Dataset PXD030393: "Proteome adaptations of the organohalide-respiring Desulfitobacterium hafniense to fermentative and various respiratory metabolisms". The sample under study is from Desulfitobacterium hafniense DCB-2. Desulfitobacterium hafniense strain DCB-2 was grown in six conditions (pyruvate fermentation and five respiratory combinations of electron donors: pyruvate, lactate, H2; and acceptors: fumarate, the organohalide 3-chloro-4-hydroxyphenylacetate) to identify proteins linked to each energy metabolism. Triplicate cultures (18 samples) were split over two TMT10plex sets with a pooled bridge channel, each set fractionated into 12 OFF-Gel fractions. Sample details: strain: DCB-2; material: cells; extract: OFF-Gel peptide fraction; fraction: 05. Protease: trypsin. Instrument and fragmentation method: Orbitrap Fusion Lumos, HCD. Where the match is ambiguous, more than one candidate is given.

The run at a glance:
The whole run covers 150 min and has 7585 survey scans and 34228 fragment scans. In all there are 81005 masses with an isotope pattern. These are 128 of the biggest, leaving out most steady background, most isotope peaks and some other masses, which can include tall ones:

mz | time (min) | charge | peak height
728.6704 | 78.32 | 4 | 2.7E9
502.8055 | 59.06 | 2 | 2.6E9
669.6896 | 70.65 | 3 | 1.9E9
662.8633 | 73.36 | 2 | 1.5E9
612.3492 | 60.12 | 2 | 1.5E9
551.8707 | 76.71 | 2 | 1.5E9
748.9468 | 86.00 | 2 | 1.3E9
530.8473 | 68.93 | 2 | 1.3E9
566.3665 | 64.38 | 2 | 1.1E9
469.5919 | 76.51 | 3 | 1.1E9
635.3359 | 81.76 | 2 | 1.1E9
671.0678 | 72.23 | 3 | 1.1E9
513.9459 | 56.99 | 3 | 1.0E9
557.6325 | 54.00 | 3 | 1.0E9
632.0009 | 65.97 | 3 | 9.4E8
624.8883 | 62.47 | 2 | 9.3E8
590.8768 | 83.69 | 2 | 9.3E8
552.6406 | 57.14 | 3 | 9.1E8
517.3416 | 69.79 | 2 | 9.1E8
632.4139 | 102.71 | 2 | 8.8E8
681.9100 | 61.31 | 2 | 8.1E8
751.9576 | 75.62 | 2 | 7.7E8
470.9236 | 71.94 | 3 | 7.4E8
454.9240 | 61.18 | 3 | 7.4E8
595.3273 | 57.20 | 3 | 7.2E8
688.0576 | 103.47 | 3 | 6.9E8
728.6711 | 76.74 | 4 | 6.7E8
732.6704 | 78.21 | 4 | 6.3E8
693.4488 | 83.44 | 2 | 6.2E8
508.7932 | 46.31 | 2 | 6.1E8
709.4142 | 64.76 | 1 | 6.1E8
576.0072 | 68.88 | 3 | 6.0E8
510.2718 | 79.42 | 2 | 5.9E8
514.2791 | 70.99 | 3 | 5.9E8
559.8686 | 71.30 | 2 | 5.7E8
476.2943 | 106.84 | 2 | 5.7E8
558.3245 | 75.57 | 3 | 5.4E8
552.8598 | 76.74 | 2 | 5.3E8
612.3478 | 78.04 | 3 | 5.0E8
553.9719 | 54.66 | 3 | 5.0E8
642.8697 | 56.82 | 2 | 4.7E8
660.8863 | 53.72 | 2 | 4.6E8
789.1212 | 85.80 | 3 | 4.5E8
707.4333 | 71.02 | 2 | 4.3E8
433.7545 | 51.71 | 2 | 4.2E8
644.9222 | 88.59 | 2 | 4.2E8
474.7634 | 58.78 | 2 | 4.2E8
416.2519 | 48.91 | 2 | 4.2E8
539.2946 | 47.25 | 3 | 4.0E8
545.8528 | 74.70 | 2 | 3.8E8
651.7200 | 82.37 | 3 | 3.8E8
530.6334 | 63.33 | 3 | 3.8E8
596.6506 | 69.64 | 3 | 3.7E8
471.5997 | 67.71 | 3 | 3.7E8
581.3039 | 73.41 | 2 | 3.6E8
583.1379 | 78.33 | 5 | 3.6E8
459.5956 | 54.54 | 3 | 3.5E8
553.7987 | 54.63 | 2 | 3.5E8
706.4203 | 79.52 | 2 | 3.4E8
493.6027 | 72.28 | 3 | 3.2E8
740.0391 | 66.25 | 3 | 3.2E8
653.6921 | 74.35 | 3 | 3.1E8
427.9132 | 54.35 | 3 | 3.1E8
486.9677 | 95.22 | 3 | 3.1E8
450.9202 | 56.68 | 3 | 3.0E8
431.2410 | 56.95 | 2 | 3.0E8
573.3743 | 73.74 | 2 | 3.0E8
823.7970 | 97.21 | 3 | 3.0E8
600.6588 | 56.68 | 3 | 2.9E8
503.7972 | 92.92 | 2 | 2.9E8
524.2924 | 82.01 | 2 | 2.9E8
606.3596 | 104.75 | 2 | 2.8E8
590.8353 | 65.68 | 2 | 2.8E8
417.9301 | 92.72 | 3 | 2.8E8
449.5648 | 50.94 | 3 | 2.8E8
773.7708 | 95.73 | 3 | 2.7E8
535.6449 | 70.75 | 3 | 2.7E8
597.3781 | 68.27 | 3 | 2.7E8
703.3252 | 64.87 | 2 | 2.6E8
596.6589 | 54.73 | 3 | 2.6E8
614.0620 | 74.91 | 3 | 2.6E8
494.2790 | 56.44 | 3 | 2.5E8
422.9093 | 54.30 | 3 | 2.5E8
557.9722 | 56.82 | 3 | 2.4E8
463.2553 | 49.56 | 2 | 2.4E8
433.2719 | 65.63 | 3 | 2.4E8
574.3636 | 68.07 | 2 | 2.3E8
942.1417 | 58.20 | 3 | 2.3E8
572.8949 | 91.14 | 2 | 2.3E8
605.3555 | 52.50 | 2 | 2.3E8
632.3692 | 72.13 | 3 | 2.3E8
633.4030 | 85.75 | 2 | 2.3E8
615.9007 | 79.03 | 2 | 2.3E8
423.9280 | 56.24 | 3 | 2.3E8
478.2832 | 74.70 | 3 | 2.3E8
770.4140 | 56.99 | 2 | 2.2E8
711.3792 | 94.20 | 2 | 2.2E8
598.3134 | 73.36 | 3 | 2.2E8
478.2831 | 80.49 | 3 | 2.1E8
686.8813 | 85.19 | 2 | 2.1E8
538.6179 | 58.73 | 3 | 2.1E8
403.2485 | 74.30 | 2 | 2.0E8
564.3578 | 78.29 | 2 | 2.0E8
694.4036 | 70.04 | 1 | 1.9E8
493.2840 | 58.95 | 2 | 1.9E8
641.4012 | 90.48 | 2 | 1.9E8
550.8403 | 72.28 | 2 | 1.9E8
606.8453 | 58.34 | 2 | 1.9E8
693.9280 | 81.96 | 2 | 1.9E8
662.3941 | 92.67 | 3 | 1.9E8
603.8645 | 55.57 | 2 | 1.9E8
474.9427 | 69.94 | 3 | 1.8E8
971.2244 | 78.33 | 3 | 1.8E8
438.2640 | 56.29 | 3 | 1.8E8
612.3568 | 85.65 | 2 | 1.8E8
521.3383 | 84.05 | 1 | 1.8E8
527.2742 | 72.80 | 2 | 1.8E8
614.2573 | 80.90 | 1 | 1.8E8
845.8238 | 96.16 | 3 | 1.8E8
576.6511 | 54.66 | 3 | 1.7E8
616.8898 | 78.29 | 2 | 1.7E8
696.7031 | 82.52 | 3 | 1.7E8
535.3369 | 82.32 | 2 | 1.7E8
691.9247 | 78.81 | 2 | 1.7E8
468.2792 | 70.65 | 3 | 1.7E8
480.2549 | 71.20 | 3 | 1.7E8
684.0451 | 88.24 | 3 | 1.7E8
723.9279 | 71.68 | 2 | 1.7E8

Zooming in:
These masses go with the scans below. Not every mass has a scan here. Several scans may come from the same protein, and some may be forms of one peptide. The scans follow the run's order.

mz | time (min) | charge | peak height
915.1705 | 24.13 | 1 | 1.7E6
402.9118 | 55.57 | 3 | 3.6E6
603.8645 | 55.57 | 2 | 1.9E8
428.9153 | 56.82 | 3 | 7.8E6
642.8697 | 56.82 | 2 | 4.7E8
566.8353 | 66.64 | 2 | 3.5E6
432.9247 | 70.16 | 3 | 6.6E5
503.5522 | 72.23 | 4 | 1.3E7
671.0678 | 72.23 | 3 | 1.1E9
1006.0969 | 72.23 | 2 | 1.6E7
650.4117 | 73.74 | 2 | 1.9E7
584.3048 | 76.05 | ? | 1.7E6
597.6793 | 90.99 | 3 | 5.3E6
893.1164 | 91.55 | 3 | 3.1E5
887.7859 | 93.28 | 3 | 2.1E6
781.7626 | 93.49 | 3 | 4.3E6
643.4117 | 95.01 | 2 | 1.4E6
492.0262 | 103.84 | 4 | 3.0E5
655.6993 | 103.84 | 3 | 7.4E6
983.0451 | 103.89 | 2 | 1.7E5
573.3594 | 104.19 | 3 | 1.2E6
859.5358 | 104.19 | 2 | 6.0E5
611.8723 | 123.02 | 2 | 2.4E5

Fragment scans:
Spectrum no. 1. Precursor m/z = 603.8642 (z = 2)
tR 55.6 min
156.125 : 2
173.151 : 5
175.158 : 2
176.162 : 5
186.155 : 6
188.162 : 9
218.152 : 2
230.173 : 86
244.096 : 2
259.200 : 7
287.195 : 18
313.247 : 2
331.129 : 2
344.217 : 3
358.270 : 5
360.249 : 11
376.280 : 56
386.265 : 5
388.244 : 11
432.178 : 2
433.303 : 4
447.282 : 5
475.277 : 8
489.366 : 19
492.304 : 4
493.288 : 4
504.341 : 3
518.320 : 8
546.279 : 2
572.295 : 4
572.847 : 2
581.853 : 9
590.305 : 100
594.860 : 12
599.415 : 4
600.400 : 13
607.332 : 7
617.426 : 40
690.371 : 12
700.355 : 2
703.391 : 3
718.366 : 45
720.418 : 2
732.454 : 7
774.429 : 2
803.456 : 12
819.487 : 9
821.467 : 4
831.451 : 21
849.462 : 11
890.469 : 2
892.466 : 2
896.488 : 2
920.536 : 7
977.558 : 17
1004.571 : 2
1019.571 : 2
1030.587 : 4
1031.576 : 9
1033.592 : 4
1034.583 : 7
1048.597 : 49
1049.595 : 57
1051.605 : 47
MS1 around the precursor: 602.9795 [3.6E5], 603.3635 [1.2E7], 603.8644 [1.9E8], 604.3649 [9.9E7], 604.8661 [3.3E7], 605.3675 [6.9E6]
Plausible peptides:
  [+229.1629]-GTSDQIK[+229.1629], near certain, 99%
From: Putative cell wall binding repeat 2-containing protein (Dhaf_4483, B8FWI6)
Matched peaks:
| m/z | ion |
|---|---|
| 230.173 | cleaved tag |
| 244.096 | int. DQ |
| 259.200 | a1 |
| 287.195 | b1 |
| 331.129 | int. SDQ |
| 358.270 | y1-H2O |
| 360.249 | a2 |
| 376.280 | y1 |
| 388.244 | b2 |
| 432.178 | int. TSDQ |
| 447.282 | a3 |
| 475.277 | b3 |
| 489.366 | y2 |
| 572.295 | b4-H2O |
| 590.305 | b4 |
| 594.860 | p-H2O 2+ |
| 599.415 | y3-H2O |
| 600.400 | y3-NH3 |
| 617.426 | y3 |
| 690.371 | a5 |
| 700.355 | b5-H2O |
| 718.366 | b5 |
| 732.454 | y4 |
| 803.456 | a6 |
| 819.487 | y5 |
| 831.451 | b6 |
| 920.536 | y6 |

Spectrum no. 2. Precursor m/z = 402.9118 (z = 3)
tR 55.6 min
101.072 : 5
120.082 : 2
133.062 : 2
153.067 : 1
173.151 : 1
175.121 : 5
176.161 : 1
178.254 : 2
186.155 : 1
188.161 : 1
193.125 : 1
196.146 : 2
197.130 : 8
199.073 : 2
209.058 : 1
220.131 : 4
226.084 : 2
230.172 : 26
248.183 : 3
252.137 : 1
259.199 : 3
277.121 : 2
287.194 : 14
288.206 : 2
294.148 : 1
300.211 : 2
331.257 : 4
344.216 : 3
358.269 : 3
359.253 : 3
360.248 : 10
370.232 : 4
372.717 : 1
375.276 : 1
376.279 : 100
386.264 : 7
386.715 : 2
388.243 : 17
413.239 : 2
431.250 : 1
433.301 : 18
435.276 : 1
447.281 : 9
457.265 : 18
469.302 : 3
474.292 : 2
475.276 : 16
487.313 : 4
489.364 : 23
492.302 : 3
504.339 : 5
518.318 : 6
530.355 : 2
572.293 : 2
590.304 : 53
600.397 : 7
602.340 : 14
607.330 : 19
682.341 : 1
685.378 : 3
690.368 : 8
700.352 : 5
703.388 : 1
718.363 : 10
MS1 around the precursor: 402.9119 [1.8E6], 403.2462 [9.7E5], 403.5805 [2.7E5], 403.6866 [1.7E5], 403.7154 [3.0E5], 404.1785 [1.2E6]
Same neutral mass as scan 1, in a different charge state and at about the same time. Recurring here: that scan's b1, b2, b3, b4, b5, y1 and y2.
Plausible peptides:
  [+229.1629]-GTSDQIK[+229.1629], near certain, 98%
From: Putative cell wall binding repeat 2-containing protein (Dhaf_4483, B8FWI6)
Matched peaks:
| m/z | ion |
|---|---|
| 101.072 | imm Q |
| 230.172 | cleaved tag |
| 259.199 | a1 |
| 287.194 | b1 |
| 358.269 | y1-H2O |
| 359.253 | y1-NH3 |
| 360.248 | a2 |
| 370.232 | b2-H2O |
| 376.279 | y1 |
| 388.243 | b2 |
| 447.281 | a3 |
| 457.265 | b3-H2O |
| 475.276 | b3 |
| 489.364 | y2 |
| 572.293 | b4-H2O |
| 590.304 | b4 |
| 600.397 | y3-NH3 |
| 690.368 | a5 |
| 700.352 | b5-H2O |
| 718.363 | b5 |

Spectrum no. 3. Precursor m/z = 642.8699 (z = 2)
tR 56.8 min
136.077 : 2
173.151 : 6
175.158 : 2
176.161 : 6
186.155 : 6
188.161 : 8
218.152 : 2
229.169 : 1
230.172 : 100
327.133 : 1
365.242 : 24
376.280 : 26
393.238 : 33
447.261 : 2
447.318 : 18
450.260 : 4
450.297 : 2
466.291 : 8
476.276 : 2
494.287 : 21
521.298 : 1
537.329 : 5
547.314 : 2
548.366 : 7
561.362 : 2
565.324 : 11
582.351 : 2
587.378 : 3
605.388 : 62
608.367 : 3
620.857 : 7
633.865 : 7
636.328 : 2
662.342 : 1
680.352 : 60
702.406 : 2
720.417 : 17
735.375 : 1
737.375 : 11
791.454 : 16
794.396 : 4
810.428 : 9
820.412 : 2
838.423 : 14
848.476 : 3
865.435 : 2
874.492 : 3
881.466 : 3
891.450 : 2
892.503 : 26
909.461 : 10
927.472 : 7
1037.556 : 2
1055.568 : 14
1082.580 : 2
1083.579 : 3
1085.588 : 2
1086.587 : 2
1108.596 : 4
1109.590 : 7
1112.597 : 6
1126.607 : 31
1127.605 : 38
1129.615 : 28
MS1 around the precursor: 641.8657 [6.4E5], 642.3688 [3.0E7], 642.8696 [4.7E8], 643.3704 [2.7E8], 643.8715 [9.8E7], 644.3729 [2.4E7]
Plausible peptides:
  [+229.1629]-YTADGTAK[+229.1629], near certain, 99%
From: Putative cell wall binding repeat 2-containing protein (Dhaf_4483, B8FWI6)
Matched peaks:
| m/z | ion |
|---|---|
| 136.077 | imm Y |
| 230.172 | cleaved tag |
| 365.242 | a1 |
| 376.280 | y1 |
| 393.238 | b1 |
| 447.318 | y2 |
| 466.291 | a2 |
| 476.276 | b2-H2O |
| 494.287 | b2 |
| 537.329 | a3 |
| 547.314 | b3-H2O |
| 548.366 | y3 |
| 565.324 | b3 |
| 587.378 | y4-H2O |
| 605.388 | y4 |
| 633.865 | p-H2O 2+ |
| 662.342 | b4-H2O |
| 680.352 | b4 |
| 702.406 | y5-H2O |
| 720.417 | y5 |
| 737.375 | b5 |
| 791.454 | y6 |
| 810.428 | a6 |
| 820.412 | b6-H2O |
| 838.423 | b6 |
| 874.492 | y7-H2O |
| 881.466 | a7 |
| 891.450 | b7-H2O |
| 892.503 | y7 |
| 909.461 | b7 |

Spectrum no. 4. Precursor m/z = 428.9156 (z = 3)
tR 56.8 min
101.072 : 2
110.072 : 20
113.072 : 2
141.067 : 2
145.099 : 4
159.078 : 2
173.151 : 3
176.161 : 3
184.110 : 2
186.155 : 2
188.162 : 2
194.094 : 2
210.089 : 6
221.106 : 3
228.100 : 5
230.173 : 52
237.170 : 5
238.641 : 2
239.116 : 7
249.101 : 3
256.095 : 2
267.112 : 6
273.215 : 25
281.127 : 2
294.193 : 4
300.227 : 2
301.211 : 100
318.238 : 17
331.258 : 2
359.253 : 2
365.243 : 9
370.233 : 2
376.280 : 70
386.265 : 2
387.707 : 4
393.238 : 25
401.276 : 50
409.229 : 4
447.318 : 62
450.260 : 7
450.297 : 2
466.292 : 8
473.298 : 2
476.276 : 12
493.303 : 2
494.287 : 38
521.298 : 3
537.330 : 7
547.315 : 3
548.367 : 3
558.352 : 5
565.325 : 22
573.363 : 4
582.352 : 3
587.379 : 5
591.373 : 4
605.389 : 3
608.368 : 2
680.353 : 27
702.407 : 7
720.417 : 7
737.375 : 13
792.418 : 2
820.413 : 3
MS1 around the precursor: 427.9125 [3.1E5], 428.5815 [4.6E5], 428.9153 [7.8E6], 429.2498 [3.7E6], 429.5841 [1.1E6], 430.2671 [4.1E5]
The same neutral mass as scan 3, at another charge and at about the same time. Recurring here: scan 3's b3, b4, b5, y1, y2, y3, y4 and y5.
Plausible peptides:
  [+229.1629]-YTADGTAK[+229.1629], near certain, 99%
From: Putative cell wall binding repeat 2-containing protein (Dhaf_4483, B8FWI6)
Matched peaks:
| m/z | ion |
|---|---|
| 141.067 | int. GT-H2O |
| 159.078 | int. GT |
| 230.173 | cleaved tag |
| 294.193 | y4-H2O 2+ |
| 359.253 | y1-NH3 |
| 365.243 | a1 |
| 376.280 | y1 |
| 393.238 | b1 |
| 447.318 | y2 |
| 466.292 | a2 |
| 476.276 | b2-H2O |
| 494.287 | b2 |
| 537.330 | a3 |
| 547.315 | b3-H2O |
| 548.367 | y3 |
| 565.325 | b3 |
| 587.379 | y4-H2O |
| 605.389 | y4 |
| 680.353 | b4 |
| 702.407 | y5-H2O |
| 720.417 | y5 |
| 737.375 | b5 |
| 820.413 | b6-H2O |

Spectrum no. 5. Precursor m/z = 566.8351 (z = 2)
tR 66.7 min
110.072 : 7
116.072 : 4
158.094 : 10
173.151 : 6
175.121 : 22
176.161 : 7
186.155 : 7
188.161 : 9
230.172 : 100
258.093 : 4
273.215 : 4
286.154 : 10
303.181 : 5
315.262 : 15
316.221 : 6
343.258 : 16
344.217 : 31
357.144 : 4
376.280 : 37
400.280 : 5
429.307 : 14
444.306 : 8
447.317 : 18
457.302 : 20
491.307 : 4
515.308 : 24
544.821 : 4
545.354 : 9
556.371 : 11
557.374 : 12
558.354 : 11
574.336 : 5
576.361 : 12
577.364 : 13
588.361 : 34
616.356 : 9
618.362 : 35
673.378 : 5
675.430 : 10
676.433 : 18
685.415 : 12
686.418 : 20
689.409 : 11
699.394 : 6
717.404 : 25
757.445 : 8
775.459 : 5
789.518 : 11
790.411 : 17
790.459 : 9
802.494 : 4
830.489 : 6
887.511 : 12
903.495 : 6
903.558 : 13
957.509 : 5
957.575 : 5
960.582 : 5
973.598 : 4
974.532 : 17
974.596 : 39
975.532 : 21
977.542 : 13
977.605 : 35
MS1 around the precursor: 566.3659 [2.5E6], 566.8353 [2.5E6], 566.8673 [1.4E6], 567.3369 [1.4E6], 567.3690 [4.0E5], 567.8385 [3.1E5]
Plausible peptides:
  [+229.1629]-IGDTTIGAR, near certain, 99%
From: Phospho-2-dehydro-3-deoxyheptonate aldolase (Dhaf_1152, B8G0Z6)
Matched peaks:
| m/z | ion |
|---|---|
| 158.094 | y1-NH3 |
| 175.121 | y1 |
| 230.172 | cleaved tag |
| 286.154 | y3-NH3 |
| 303.181 | y3 |
| 315.262 | a1 |
| 343.258 | b1 |
| 400.280 | b2 |
| 515.308 | b3 |
| 588.361 | a4 |
| 616.356 | b4 |
| 618.362 | y6 |
| 689.409 | a5 |
| 699.394 | b5-H2O |
| 717.404 | b5 |
| 790.411 | y8 |
| 802.494 | a6 |
| 830.489 | b6 |
| 887.511 | b7 |

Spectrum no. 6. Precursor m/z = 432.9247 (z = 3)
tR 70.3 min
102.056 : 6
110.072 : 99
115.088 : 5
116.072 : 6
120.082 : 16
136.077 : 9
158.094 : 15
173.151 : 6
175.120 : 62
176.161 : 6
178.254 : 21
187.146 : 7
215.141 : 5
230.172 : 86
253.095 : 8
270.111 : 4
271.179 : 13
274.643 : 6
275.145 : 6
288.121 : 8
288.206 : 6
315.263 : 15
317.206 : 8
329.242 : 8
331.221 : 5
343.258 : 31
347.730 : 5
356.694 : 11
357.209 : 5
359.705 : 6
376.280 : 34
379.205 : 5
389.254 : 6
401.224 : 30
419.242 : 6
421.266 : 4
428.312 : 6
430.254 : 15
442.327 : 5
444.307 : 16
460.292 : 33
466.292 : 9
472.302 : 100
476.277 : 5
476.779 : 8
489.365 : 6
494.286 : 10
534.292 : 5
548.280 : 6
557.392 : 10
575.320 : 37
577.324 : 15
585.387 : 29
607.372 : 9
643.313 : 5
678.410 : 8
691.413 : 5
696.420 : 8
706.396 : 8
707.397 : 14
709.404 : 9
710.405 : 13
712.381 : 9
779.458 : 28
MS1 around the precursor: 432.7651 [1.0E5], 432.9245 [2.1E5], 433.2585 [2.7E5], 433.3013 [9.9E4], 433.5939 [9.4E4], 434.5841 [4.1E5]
Plausible peptides:
  [+229.1629]-IEIHDATLR, near certain, 99%
From: 2-isopropylmalate synthase (Dhaf_2055, B8FRV4)
Matched peaks:
| m/z | ion |
|---|---|
| 102.056 | imm E |
| 110.072 | imm H |
| 158.094 | y1-NH3 |
| 175.120 | y1 |
| 187.146 | int. TL-CO |
| 215.141 | int. TL |
| 230.172 | cleaved tag |
| 253.095 | int. HD |
| 270.111 | int. DAT-H2O |
| 271.179 | y2-NH3 |
| 288.121 | int. DAT |
| 288.206 | y2 |
| 315.263 | a1 |
| 343.258 | b1 |
| 356.694 | y6 2+ |
| 389.254 | y3 |
| 419.242 | b5 2+ |
| 444.307 | a2 |
| 460.292 | y4 |
| 472.302 | b2 |
| 557.392 | a3 |
| 575.320 | y5 |
| 585.387 | b3 |
| 712.381 | y6 |

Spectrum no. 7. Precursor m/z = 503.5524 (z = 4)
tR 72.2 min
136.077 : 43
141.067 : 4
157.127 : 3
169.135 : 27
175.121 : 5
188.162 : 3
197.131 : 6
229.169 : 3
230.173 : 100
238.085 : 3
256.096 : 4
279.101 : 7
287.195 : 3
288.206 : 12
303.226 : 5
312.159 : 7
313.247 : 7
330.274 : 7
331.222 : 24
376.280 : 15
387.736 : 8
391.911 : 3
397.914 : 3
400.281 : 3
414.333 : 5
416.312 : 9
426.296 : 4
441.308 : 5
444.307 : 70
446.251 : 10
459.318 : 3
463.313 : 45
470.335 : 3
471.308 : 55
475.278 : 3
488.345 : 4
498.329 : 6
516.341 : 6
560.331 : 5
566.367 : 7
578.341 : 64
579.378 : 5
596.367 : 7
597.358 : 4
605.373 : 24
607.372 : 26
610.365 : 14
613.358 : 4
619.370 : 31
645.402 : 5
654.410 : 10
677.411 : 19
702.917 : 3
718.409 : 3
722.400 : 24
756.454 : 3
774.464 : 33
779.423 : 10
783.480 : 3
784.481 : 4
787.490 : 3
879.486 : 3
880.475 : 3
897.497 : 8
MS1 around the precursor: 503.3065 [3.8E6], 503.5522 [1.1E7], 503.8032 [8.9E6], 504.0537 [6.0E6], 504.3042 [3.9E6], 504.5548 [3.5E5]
Plausible peptides:
  [+229.1629]-TLYDGTK[+229.1629]PVDSK[+229.1629], near certain, 99%
From: Putative cell wall binding repeat 2-containing protein (Dhaf_4483, B8FWI6)
Matched peaks:
| m/z | ion |
|---|---|
| 136.077 | imm Y |
| 169.135 | int. PV-CO |
| 197.131 | int. PV |
| 230.173 | cleaved tag |
| 279.101 | int. YD |
| 303.226 | a1 |
| 312.159 | int. PVD |
| 331.222 | b1 |
| 376.280 | y1 |
| 387.736 | y5 2+ |
| 416.312 | a2 |
| 426.296 | b2-H2O |
| 441.308 | int. TK[+229.1629]-H2O |
| 444.307 | b2 |
| 459.318 | int. TK[+229.1629] |
| 463.313 | y2 |
| 498.329 | int. GTK[+229.1629]-H2O |
| 516.341 | int. GTK[+229.1629] |
| 560.331 | y3-H2O |
| 566.367 | y6 2+ |
| 578.341 | y3 |
| 579.378 | a3 |
| 607.372 | b3 |
| 610.365 | b7-H2O 2+ |
| 619.370 | b7 2+ |
| 645.402 | y8 2+ |
| 677.411 | y4 |
| 702.917 | y9 2+ |
| 722.400 | b4 |
| 756.454 | y5-H2O |
| 774.464 | y5 |
| 779.423 | b5 |
| 880.475 | b6 |

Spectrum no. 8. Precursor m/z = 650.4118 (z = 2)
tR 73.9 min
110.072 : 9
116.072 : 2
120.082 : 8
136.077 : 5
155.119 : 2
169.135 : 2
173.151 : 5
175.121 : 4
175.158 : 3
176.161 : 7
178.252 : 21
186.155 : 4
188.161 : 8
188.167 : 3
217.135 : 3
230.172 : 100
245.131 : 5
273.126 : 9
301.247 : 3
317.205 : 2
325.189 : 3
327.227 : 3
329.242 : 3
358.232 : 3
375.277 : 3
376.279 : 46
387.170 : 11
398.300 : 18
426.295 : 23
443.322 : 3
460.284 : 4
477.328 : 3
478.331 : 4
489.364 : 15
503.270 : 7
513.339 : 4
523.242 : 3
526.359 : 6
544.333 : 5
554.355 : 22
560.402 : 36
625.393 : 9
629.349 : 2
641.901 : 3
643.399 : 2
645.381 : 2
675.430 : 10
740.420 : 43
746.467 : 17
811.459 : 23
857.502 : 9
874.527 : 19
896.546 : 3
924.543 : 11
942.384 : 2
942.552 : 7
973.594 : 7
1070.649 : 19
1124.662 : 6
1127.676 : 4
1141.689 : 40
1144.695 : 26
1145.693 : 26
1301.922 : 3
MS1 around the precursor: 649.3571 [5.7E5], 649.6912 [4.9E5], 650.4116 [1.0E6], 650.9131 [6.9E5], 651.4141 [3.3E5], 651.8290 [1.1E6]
Plausible peptides:
  [+229.1629]-PVQADALK[+229.1629], near certain, 99%
From: Putative cell wall binding repeat 2-containing protein (Dhaf_4483, B8FWI6)
Matched peaks:
| m/z | ion |
|---|---|
| 230.172 | cleaved tag |
| 327.227 | b1 |
| 376.279 | y1 |
| 398.300 | a2 |
| 426.295 | b2 |
| 489.364 | y2 |
| 526.359 | a3 |
| 554.355 | b3 |
| 560.402 | y3 |
| 625.393 | b4 |
| 641.901 | p-NH3 2+ |
| 675.430 | y4 |
| 740.420 | b5 |
| 746.467 | y5 |
| 811.459 | b6 |
| 857.502 | y6-NH3 |
| 874.527 | y6 |
| 896.546 | a7 |
| 924.543 | b7 |
| 973.594 | y7 |

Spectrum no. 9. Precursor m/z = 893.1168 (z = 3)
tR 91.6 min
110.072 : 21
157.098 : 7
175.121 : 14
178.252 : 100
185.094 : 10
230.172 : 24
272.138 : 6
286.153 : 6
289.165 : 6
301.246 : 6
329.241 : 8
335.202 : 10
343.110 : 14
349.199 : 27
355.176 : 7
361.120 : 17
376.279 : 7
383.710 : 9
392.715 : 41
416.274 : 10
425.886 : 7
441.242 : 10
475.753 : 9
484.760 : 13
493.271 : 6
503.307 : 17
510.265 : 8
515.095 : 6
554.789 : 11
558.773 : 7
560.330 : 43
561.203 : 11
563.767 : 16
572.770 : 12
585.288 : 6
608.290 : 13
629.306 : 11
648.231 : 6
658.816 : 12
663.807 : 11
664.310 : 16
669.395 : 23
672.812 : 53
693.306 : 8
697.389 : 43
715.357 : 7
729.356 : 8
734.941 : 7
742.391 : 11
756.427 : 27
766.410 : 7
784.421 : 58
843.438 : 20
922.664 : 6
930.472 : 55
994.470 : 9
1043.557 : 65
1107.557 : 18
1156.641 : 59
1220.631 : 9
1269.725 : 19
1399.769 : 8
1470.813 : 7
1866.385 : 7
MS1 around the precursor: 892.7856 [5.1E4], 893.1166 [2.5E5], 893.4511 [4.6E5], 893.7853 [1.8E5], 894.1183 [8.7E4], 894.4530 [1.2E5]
Plausible peptides:
  [+229.1629]-VSSGHSP[+15.9949]SC[+57.0215]AEILLSTIQEM[+15.9949]NR, toss-up, 60%
From: Diguanylate cyclase (Dhaf_3290, B8G2F8), if the peptide is right
Matched peaks:
| m/z | ion |
|---|---|
| 110.072 | imm H |
| 175.121 | y1 |
| 230.172 | cleaved tag |
| 272.138 | y2-NH3 |
| 289.165 | y2 |
| 301.246 | a1 |
| 329.241 | b1 |
| 343.110 | int. P[+15.9949]SC[+57.0215]-H2O |
| 349.199 | b5 2+ |
| 361.120 | int. P[+15.9949]SC[+57.0215] |
| 383.710 | b6-H2O 2+ |
| 392.715 | b6 2+ |
| 416.274 | b2 |
| 503.307 | b3 |
| 560.330 | b4 |
| 561.203 | int. P[+15.9949]SC[+57.0215]AE |
| 563.767 | b9-H2O 2+ |
| 572.770 | b9 2+ |
| 608.290 | b10 2+ |
| 629.306 | y5-CH4SO |
| 663.807 | b11-H2O 2+ |
| 664.310 | b11-H2O 2+ isotope |
| 669.395 | a5 |
| 672.812 | b11 2+ |
| 693.306 | y5 |
| 697.389 | b5 |
| 729.356 | b12 2+ |
| 742.391 | y6-CH4SO |
| 756.427 | a6 |
| 766.410 | b6-H2O |
| 784.421 | b6 |
| 843.438 | y7-CH4SO |
| 930.472 | y8-CH4SO |
| 994.470 | y8 |
| 1043.557 | y9-CH4SO |
| 1107.557 | y9 |
| 1156.641 | y10-CH4SO |
| 1220.631 | y10 |
| 1269.725 | y11-CH4SO |

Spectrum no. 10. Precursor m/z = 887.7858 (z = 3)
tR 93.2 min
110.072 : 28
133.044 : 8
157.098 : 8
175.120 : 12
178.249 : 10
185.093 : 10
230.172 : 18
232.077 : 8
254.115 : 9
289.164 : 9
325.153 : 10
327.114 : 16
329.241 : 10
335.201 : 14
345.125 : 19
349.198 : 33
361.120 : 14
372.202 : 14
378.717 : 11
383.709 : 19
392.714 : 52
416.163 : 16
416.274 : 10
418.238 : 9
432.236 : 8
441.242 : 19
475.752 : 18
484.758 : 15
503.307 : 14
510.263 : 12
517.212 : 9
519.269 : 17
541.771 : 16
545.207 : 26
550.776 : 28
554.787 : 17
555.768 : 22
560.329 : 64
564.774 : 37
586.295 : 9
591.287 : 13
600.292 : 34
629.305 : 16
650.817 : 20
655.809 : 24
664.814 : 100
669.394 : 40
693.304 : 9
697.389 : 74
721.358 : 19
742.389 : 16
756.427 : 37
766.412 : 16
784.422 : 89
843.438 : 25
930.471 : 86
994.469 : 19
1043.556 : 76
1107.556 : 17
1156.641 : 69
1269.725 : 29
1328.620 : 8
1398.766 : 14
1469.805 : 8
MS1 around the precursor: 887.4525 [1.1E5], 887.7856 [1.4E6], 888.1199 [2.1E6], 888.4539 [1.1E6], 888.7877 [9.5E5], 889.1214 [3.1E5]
Plausible peptides:
  [+229.1629]-VSSGHSPSC[+57.0215]AEILLSTIQEM[+15.9949]NR, near certain, 99%
From: Diguanylate cyclase (Dhaf_3290, B8G2F8)
Matched peaks:
| m/z | ion |
|---|---|
| 110.072 | imm H |
| 133.044 | imm C(cam) |
| 157.098 | int. SP-CO |
| 175.120 | y1 |
| 185.093 | int. SP |
| 230.172 | cleaved tag |
| 232.077 | int. C[+57.0215]A |
| 289.164 | y2 |
| 327.114 | int. PSC[+57.0215]-H2O |
| 329.241 | b1 |
| 345.125 | int. PSC[+57.0215] |
| 349.198 | b5 2+ |
| 361.120 | int. C[+57.0215]AE |
| 372.202 | y3-CH4SO |
| 383.709 | b6-H2O 2+ |
| 392.714 | b6 2+ |
| 416.163 | int. PSC[+57.0215]A |
| 416.274 | b2 |
| 432.236 | b7-H2O 2+ |
| 441.242 | b7 2+ |
| 475.752 | b8-H2O 2+ |
| 484.758 | b8 2+ |
| 503.307 | b3 |
| 545.207 | int. PSC[+57.0215]AE |
| 555.768 | b9-H2O 2+ |
| 560.329 | b4 |
| 564.774 | b9 2+ |
| 591.287 | b10-H2O 2+ |
| 600.292 | b10 2+ |
| 629.305 | y5-CH4SO |
| 655.809 | b11-H2O 2+ |
| 664.814 | b11 2+ |
| 669.394 | a5 |
| 693.304 | y5 |
| 697.389 | b5 |
| 721.358 | b12 2+ |
| 742.389 | y6-CH4SO |
| 756.427 | a6 |
| 766.412 | b6-H2O |
| 784.422 | b6 |
| 843.438 | y7-CH4SO |
| 930.471 | y8-CH4SO |
| 994.469 | y8 |
| 1043.556 | y9-CH4SO |
| 1107.556 | y9 |
| 1156.641 | y10-CH4SO |
| 1269.725 | y11-CH4SO |
| 1328.620 | b11 |
| 1398.766 | y12-CH4SO |
| 1469.805 | y13-CH4SO |

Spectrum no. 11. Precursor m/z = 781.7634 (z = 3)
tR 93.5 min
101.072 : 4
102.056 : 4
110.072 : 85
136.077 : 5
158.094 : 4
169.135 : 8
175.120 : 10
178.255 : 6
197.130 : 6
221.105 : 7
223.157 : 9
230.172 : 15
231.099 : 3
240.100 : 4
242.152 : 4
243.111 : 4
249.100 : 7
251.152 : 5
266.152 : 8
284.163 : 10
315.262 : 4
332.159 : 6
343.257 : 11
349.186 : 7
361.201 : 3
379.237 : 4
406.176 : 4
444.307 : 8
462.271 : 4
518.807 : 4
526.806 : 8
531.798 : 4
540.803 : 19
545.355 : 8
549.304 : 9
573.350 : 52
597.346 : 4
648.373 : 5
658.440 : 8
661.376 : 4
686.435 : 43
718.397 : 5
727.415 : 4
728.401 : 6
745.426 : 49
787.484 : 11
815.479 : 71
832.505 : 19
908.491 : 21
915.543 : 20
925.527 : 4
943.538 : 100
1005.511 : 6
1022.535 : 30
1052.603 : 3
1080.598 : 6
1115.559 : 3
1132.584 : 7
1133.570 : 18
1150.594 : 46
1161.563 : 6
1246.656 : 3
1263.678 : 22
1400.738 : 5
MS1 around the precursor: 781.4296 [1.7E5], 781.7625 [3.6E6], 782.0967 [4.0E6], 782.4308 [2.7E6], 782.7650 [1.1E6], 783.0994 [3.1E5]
Plausible peptides:
  [+229.1629]-LTEIEQHIQNYPVSISSR, near certain, 99%
From: CBS domain containing protein (Dhaf_3340, B8G2K8)
Matched peaks:
| m/z | ion |
|---|---|
| 101.072 | imm Q |
| 102.056 | imm E |
| 110.072 | imm H |
| 136.077 | imm Y |
| 158.094 | y1-NH3 |
| 169.135 | int. PV-CO |
| 175.120 | y1 |
| 197.130 | int. PV |
| 223.157 | int. HI-CO |
| 230.172 | cleaved tag |
| 231.099 | int. TE |
| 242.152 | int. IQ |
| 243.111 | int. QN |
| 251.152 | int. HI |
| 266.152 | y5-H2O 2+ |
| 284.163 | int. PVS |
| 315.262 | a1 |
| 332.159 | y3-NH3 |
| 343.257 | b1 |
| 349.186 | y3 |
| 406.176 | int. QNY |
| 444.307 | b2 |
| 462.271 | y4 |
| 531.798 | b7-H2O 2+ |
| 540.803 | b7 2+ |
| 545.355 | a3 |
| 549.304 | y5 |
| 573.350 | b3 |
| 597.346 | b8 2+ |
| 648.373 | y6 |
| 658.440 | a4 |
| 661.376 | b9 2+ |
| 686.435 | b4 |
| 718.397 | b10 2+ |
| 727.415 | y7-H2O |
| 728.401 | y7-NH3 |
| 745.426 | y7 |
| 787.484 | a5 |
| 815.479 | b5 |
| 908.491 | y8 |
| 915.543 | a6 |
| 925.527 | b6-H2O |
| 943.538 | b6 |
| 1005.511 | y9-NH3 |
| 1022.535 | y9 |
| 1052.603 | a7 |
| 1080.598 | b7 |
| 1132.584 | y10-H2O |
| 1133.570 | y10-NH3 |
| 1150.594 | y10 |
| 1246.656 | y11-NH3 |
| 1263.678 | y11 |
| 1400.738 | y12 |

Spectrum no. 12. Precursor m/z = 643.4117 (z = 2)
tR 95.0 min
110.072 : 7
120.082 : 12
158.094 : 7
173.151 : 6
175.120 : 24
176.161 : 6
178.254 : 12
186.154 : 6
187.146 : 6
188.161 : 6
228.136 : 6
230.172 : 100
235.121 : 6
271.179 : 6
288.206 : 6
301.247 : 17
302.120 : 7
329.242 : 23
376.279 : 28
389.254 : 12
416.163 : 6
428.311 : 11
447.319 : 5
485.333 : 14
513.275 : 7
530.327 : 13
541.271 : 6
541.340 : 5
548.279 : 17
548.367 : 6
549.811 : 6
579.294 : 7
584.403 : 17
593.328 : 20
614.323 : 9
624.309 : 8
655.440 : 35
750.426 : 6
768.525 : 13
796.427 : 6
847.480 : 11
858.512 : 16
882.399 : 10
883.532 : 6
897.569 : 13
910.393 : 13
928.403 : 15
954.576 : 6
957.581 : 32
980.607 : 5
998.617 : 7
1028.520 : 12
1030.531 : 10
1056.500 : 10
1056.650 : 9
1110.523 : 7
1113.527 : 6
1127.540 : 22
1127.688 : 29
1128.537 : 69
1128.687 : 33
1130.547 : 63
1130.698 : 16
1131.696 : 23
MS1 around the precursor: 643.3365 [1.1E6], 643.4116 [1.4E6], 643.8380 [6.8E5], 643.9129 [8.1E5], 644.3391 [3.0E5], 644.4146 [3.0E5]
Plausible peptides:
  [+229.1629]-VVGVALETIR, near certain, 99%
From: Diguanylate cyclase (Dhaf_3290, B8G2F8)
Matched peaks:
| m/z | ion |
|---|---|
| 158.094 | y1-NH3 |
| 175.120 | y1 |
| 228.136 | int. GVA |
| 230.172 | cleaved tag |
| 271.179 | y2-NH3 |
| 288.206 | y2 |
| 301.247 | a1 |
| 329.242 | b1 |
| 389.254 | y3 |
| 428.311 | b2 |
| 485.333 | b3 |
| 584.403 | b4 |
| 655.440 | b5 |
| 768.525 | b6 |
| 858.512 | y8 |
| 897.569 | b7 |
| 957.581 | y9 |
| 980.607 | b8-H2O |
| 998.617 | b8 |

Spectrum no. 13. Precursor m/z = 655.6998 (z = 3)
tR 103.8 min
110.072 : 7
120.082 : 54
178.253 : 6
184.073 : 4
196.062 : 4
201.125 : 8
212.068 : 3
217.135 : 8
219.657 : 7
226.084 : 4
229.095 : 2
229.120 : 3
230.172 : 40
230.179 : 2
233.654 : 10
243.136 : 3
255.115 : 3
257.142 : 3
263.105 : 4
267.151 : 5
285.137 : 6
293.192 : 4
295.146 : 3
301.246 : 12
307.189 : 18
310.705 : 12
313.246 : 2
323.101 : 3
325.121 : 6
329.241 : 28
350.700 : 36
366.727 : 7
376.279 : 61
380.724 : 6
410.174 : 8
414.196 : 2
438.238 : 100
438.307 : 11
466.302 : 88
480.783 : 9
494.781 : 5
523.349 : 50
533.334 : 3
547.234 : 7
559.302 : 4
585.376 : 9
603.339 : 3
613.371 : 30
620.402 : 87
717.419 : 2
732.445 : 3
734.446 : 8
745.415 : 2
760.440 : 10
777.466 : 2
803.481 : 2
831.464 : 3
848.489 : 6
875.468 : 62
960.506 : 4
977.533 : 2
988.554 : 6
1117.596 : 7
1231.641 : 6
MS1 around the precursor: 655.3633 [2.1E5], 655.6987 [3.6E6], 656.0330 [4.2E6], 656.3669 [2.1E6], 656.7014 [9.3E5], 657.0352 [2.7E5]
Plausible peptides:
  [+229.1629]-VHFFDIENNPFK[+229.1629], near certain, 99%
From: Diguanylate cyclase (Dhaf_3290, B8G2F8)
Matched peaks:
| m/z | ion |
|---|---|
| 110.072 | imm H |
| 120.082 | imm F |
| 201.125 | int. DI-CO |
| 229.095 | int. NN |
| 229.120 | int. DI |
| 230.172 | cleaved tag |
| 233.654 | b2 2+ |
| 243.136 | int. IE |
| 257.142 | int. HF-CO |
| 263.105 | int. FD |
| 267.151 | int. FF-CO |
| 285.137 | int. HF |
| 295.146 | int. FF |
| 301.246 | a1 |
| 307.189 | b3 2+ |
| 310.705 | y3 2+ |
| 329.241 | b1 |
| 376.279 | y1 |
| 380.724 | b4 2+ |
| 410.174 | int. FFD |
| 438.238 | b5 2+ |
| 438.307 | a2 |
| 466.302 | b2 |
| 494.781 | b6 2+ |
| 523.349 | y2 |
| 547.234 | int. HFFD |
| 559.302 | b7 2+ |
| 585.376 | a3 |
| 613.371 | b3 |
| 620.402 | y3 |
| 717.419 | y4-NH3 |
| 732.445 | a4 |
| 734.446 | y4 |
| 760.440 | b4 |
| 831.464 | y5-NH3 |
| 848.489 | y5 |
| 875.468 | b5 |
| 960.506 | y6-NH3 |
| 977.533 | y6 |
| 988.554 | b6 |
| 1117.596 | b7 |
| 1231.641 | b8 |

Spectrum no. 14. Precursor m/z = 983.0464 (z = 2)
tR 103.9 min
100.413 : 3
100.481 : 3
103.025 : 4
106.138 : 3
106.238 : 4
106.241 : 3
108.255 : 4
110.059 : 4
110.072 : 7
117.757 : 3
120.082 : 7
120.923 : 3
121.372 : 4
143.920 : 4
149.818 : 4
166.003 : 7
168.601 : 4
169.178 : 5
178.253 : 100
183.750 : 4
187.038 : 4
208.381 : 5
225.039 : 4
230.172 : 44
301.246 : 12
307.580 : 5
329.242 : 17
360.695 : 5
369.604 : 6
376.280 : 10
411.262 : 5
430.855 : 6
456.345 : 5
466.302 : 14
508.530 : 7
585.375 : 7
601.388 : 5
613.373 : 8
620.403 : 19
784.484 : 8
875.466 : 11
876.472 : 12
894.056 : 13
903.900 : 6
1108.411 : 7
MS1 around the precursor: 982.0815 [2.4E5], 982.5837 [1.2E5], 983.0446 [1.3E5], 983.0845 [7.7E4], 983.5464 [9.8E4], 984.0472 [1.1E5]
The same neutral mass as scan 13, in a different charge state and at about the same time. Recurring here: scan 13's b1, b2, b3, b5, y1 and y3.
Plausible peptides:
  [+229.1629]-VHFFDIENNPFK[+229.1629], near certain, 99%
From: Diguanylate cyclase (Dhaf_3290, B8G2F8)
Matched peaks:
| m/z | ion |
|---|---|
| 110.072 | imm H |
| 120.082 | imm F |
| 230.172 | cleaved tag |
| 301.246 | a1 |
| 329.242 | b1 |
| 376.280 | y1 |
| 466.302 | b2 |
| 585.375 | a3 |
| 613.373 | b3 |
| 620.403 | y3 |
| 875.466 | b5 |
| 876.472 | b5 isotope |

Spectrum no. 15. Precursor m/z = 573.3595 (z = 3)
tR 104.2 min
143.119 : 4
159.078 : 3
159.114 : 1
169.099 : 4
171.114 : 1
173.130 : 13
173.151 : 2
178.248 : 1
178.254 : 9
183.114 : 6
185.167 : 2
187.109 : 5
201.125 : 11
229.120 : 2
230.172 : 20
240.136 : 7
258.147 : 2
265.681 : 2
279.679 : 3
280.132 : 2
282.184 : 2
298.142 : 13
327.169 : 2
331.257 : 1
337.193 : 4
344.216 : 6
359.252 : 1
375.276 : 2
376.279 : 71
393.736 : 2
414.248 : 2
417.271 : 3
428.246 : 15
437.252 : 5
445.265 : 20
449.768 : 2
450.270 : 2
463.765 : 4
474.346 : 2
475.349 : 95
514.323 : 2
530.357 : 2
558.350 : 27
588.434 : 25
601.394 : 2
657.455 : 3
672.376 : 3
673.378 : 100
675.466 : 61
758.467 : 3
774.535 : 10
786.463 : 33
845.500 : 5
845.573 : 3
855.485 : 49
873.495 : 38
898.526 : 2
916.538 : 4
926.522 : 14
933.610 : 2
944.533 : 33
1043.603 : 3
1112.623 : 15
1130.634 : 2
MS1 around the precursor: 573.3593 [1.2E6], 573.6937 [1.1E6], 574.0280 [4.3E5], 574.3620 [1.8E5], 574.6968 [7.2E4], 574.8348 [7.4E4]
Plausible peptides:
  [+229.1629]-NTLDLSAVSLVK[+229.1629], near certain, 99%
From: Phospho-2-dehydro-3-deoxyheptonate aldolase (Dhaf_1152, B8G0Z6)
Matched peaks:
| m/z | ion |
|---|---|
| 143.119 | int. AV-CO |
| 159.078 | int. SA |
| 159.114 | int. VS-CO |
| 169.099 | int. VS-H2O |
| 171.114 | int. AV |
| 173.130 | int. LS-CO |
| 183.114 | int. LS-H2O |
| 187.109 | int. VS |
| 201.125 | int. LS |
| 229.120 | int. LD |
| 230.172 | cleaved tag |
| 240.136 | int. SAV-H2O |
| 258.147 | int. SAV |
| 344.216 | b1 |
| 359.252 | y1-NH3 |
| 376.279 | y1 |
| 417.271 | a2 |
| 445.265 | b2 |
| 475.349 | y2 |
| 530.357 | a3 |
| 558.350 | b3 |
| 588.434 | y3 |
| 657.455 | y4-H2O |
| 673.378 | b4 |
| 675.466 | y4 |
| 758.467 | a5 |
| 774.535 | y5 |
| 786.463 | b5 |
| 845.500 | a6 |
| 845.573 | y6 |
| 855.485 | b6-H2O |
| 873.495 | b6 |
| 916.538 | a7 |
| 926.522 | b7-H2O |
| 944.533 | b7 |
| 1043.603 | b8 |
| 1112.623 | b9-H2O |
| 1130.634 | b9 |

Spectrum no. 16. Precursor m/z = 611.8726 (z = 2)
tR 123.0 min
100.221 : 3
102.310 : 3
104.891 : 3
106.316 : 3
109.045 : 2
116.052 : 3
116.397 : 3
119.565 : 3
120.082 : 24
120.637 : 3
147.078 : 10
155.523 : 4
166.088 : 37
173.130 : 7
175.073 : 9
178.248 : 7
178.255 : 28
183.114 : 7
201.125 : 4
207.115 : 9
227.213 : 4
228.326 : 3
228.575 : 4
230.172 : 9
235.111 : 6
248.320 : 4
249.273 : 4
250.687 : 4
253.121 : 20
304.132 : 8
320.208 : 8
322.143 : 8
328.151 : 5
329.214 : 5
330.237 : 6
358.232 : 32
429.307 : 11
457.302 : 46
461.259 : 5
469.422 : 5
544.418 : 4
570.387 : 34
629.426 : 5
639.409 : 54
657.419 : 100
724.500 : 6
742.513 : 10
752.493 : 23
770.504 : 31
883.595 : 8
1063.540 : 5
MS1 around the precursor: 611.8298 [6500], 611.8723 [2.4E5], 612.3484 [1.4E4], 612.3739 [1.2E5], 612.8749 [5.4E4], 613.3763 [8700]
Plausible peptides:
  [+229.1629]-QVISIISSF, near certain, 99%
From: Diguanylate cyclase (Dhaf_3290, B8G2F8)
Matched peaks:
| m/z | ion |
|---|---|
| 120.082 | imm F |
| 147.078 | int. SS-CO |
| 166.088 | y1 |
| 173.130 | int. IS-CO |
| 175.073 | int. SS |
| 183.114 | int. IS-H2O |
| 201.125 | int. IS |
| 230.172 | cleaved tag |
| 235.111 | y2-H2O |
| 253.121 | y2 |
| 322.143 | y3-H2O |
| 330.237 | a1 |
| 358.232 | b1 |
| 429.307 | a2 |
| 457.302 | b2 |
| 570.387 | b3 |
| 629.426 | a4 |
| 639.409 | b4-H2O |
| 657.419 | b4 |
| 742.513 | a5 |
| 752.493 | b5-H2O |
| 770.504 | b5 |
| 883.595 | b6 |

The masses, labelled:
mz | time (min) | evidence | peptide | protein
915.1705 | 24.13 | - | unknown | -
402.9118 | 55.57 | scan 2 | [+229.1629]-GTSDQIK[+229.1629] | Putative cell wall binding repeat 2-containing protein (B8FWI6)
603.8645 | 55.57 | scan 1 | [+229.1629]-GTSDQIK[+229.1629] | Putative cell wall binding repeat 2-containing protein (B8FWI6)
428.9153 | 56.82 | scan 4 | [+229.1629]-YTADGTAK[+229.1629] | Putative cell wall binding repeat 2-containing protein (B8FWI6)
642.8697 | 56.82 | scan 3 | [+229.1629]-YTADGTAK[+229.1629] | Putative cell wall binding repeat 2-containing protein (B8FWI6)
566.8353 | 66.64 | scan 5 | [+229.1629]-IGDTTIGAR | Phospho-2-dehydro-3-deoxyheptonate aldolase (B8G0Z6)
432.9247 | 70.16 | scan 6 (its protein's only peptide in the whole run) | [+229.1629]-IEIHDATLR | 2-isopropylmalate synthase (B8FRV4) (rests on one peptide)
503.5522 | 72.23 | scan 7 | [+229.1629]-TLYDGTK[+229.1629]PVDSK[+229.1629] | Putative cell wall binding repeat 2-containing protein (B8FWI6)
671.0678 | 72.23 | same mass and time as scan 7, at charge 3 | [+229.1629]-TLYDGTK[+229.1629]PVDSK[+229.1629] | Putative cell wall binding repeat 2-containing protein (B8FWI6)
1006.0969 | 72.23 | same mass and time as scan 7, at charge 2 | [+229.1629]-TLYDGTK[+229.1629]PVDSK[+229.1629] | Putative cell wall binding repeat 2-containing protein (B8FWI6)
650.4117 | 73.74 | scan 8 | [+229.1629]-PVQADALK[+229.1629] | Putative cell wall binding repeat 2-containing protein (B8FWI6)
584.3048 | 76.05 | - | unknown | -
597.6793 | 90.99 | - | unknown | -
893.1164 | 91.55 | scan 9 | [+229.1629]-VSSGHSP[+15.9949]SC[+57.0215]AEILLSTIQEM[+15.9949]NR (uncertain) | Diguanylate cyclase (B8G2F8), if the peptide is right
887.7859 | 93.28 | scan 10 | [+229.1629]-VSSGHSPSC[+57.0215]AEILLSTIQEM[+15.9949]NR | Diguanylate cyclase (B8G2F8)
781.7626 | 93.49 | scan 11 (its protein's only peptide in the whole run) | [+229.1629]-LTEIEQHIQNYPVSISSR | CBS domain containing protein (B8G2K8) (rests on one peptide)
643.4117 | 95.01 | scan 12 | [+229.1629]-VVGVALETIR | Diguanylate cyclase (B8G2F8)
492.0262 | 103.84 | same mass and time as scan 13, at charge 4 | [+229.1629]-VHFFDIENNPFK[+229.1629] | Diguanylate cyclase (B8G2F8)
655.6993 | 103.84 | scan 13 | [+229.1629]-VHFFDIENNPFK[+229.1629] | Diguanylate cyclase (B8G2F8)
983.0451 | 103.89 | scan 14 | [+229.1629]-VHFFDIENNPFK[+229.1629] | Diguanylate cyclase (B8G2F8)
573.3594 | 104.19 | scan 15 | [+229.1629]-NTLDLSAVSLVK[+229.1629] | Phospho-2-dehydro-3-deoxyheptonate aldolase (B8G0Z6)
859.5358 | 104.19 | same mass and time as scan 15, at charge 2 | [+229.1629]-NTLDLSAVSLVK[+229.1629] | Phospho-2-dehydro-3-deoxyheptonate aldolase (B8G0Z6)
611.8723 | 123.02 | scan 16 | [+229.1629]-QVISIISSF | Diguanylate cyclase (B8G2F8)

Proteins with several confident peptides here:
- Scans 1, 2, 3, 4, 7 and 8: 4 peptides of Putative cell wall binding repeat 2-containing protein (Dhaf_4483, B8FWI6). These scans cover residues 725-732, 861-872, 1039-1045 and 1055-1062 of its 1135 residues.
- Scans 5 and 15: 2 peptides of Phospho-2-dehydro-3-deoxyheptonate aldolase (Dhaf_1152, B8G0Z6). These scans cover residues 17-25 and 180-191 of its 275 residues.
- Scans 10, 12, 13, 14 and 16: 4 peptides of Diguanylate cyclase (Dhaf_3290, B8G2F8). These scans cover residues 10-31, 138-146, 247-258 and 300-309 of its 473 residues. Scan 9 may belong here too.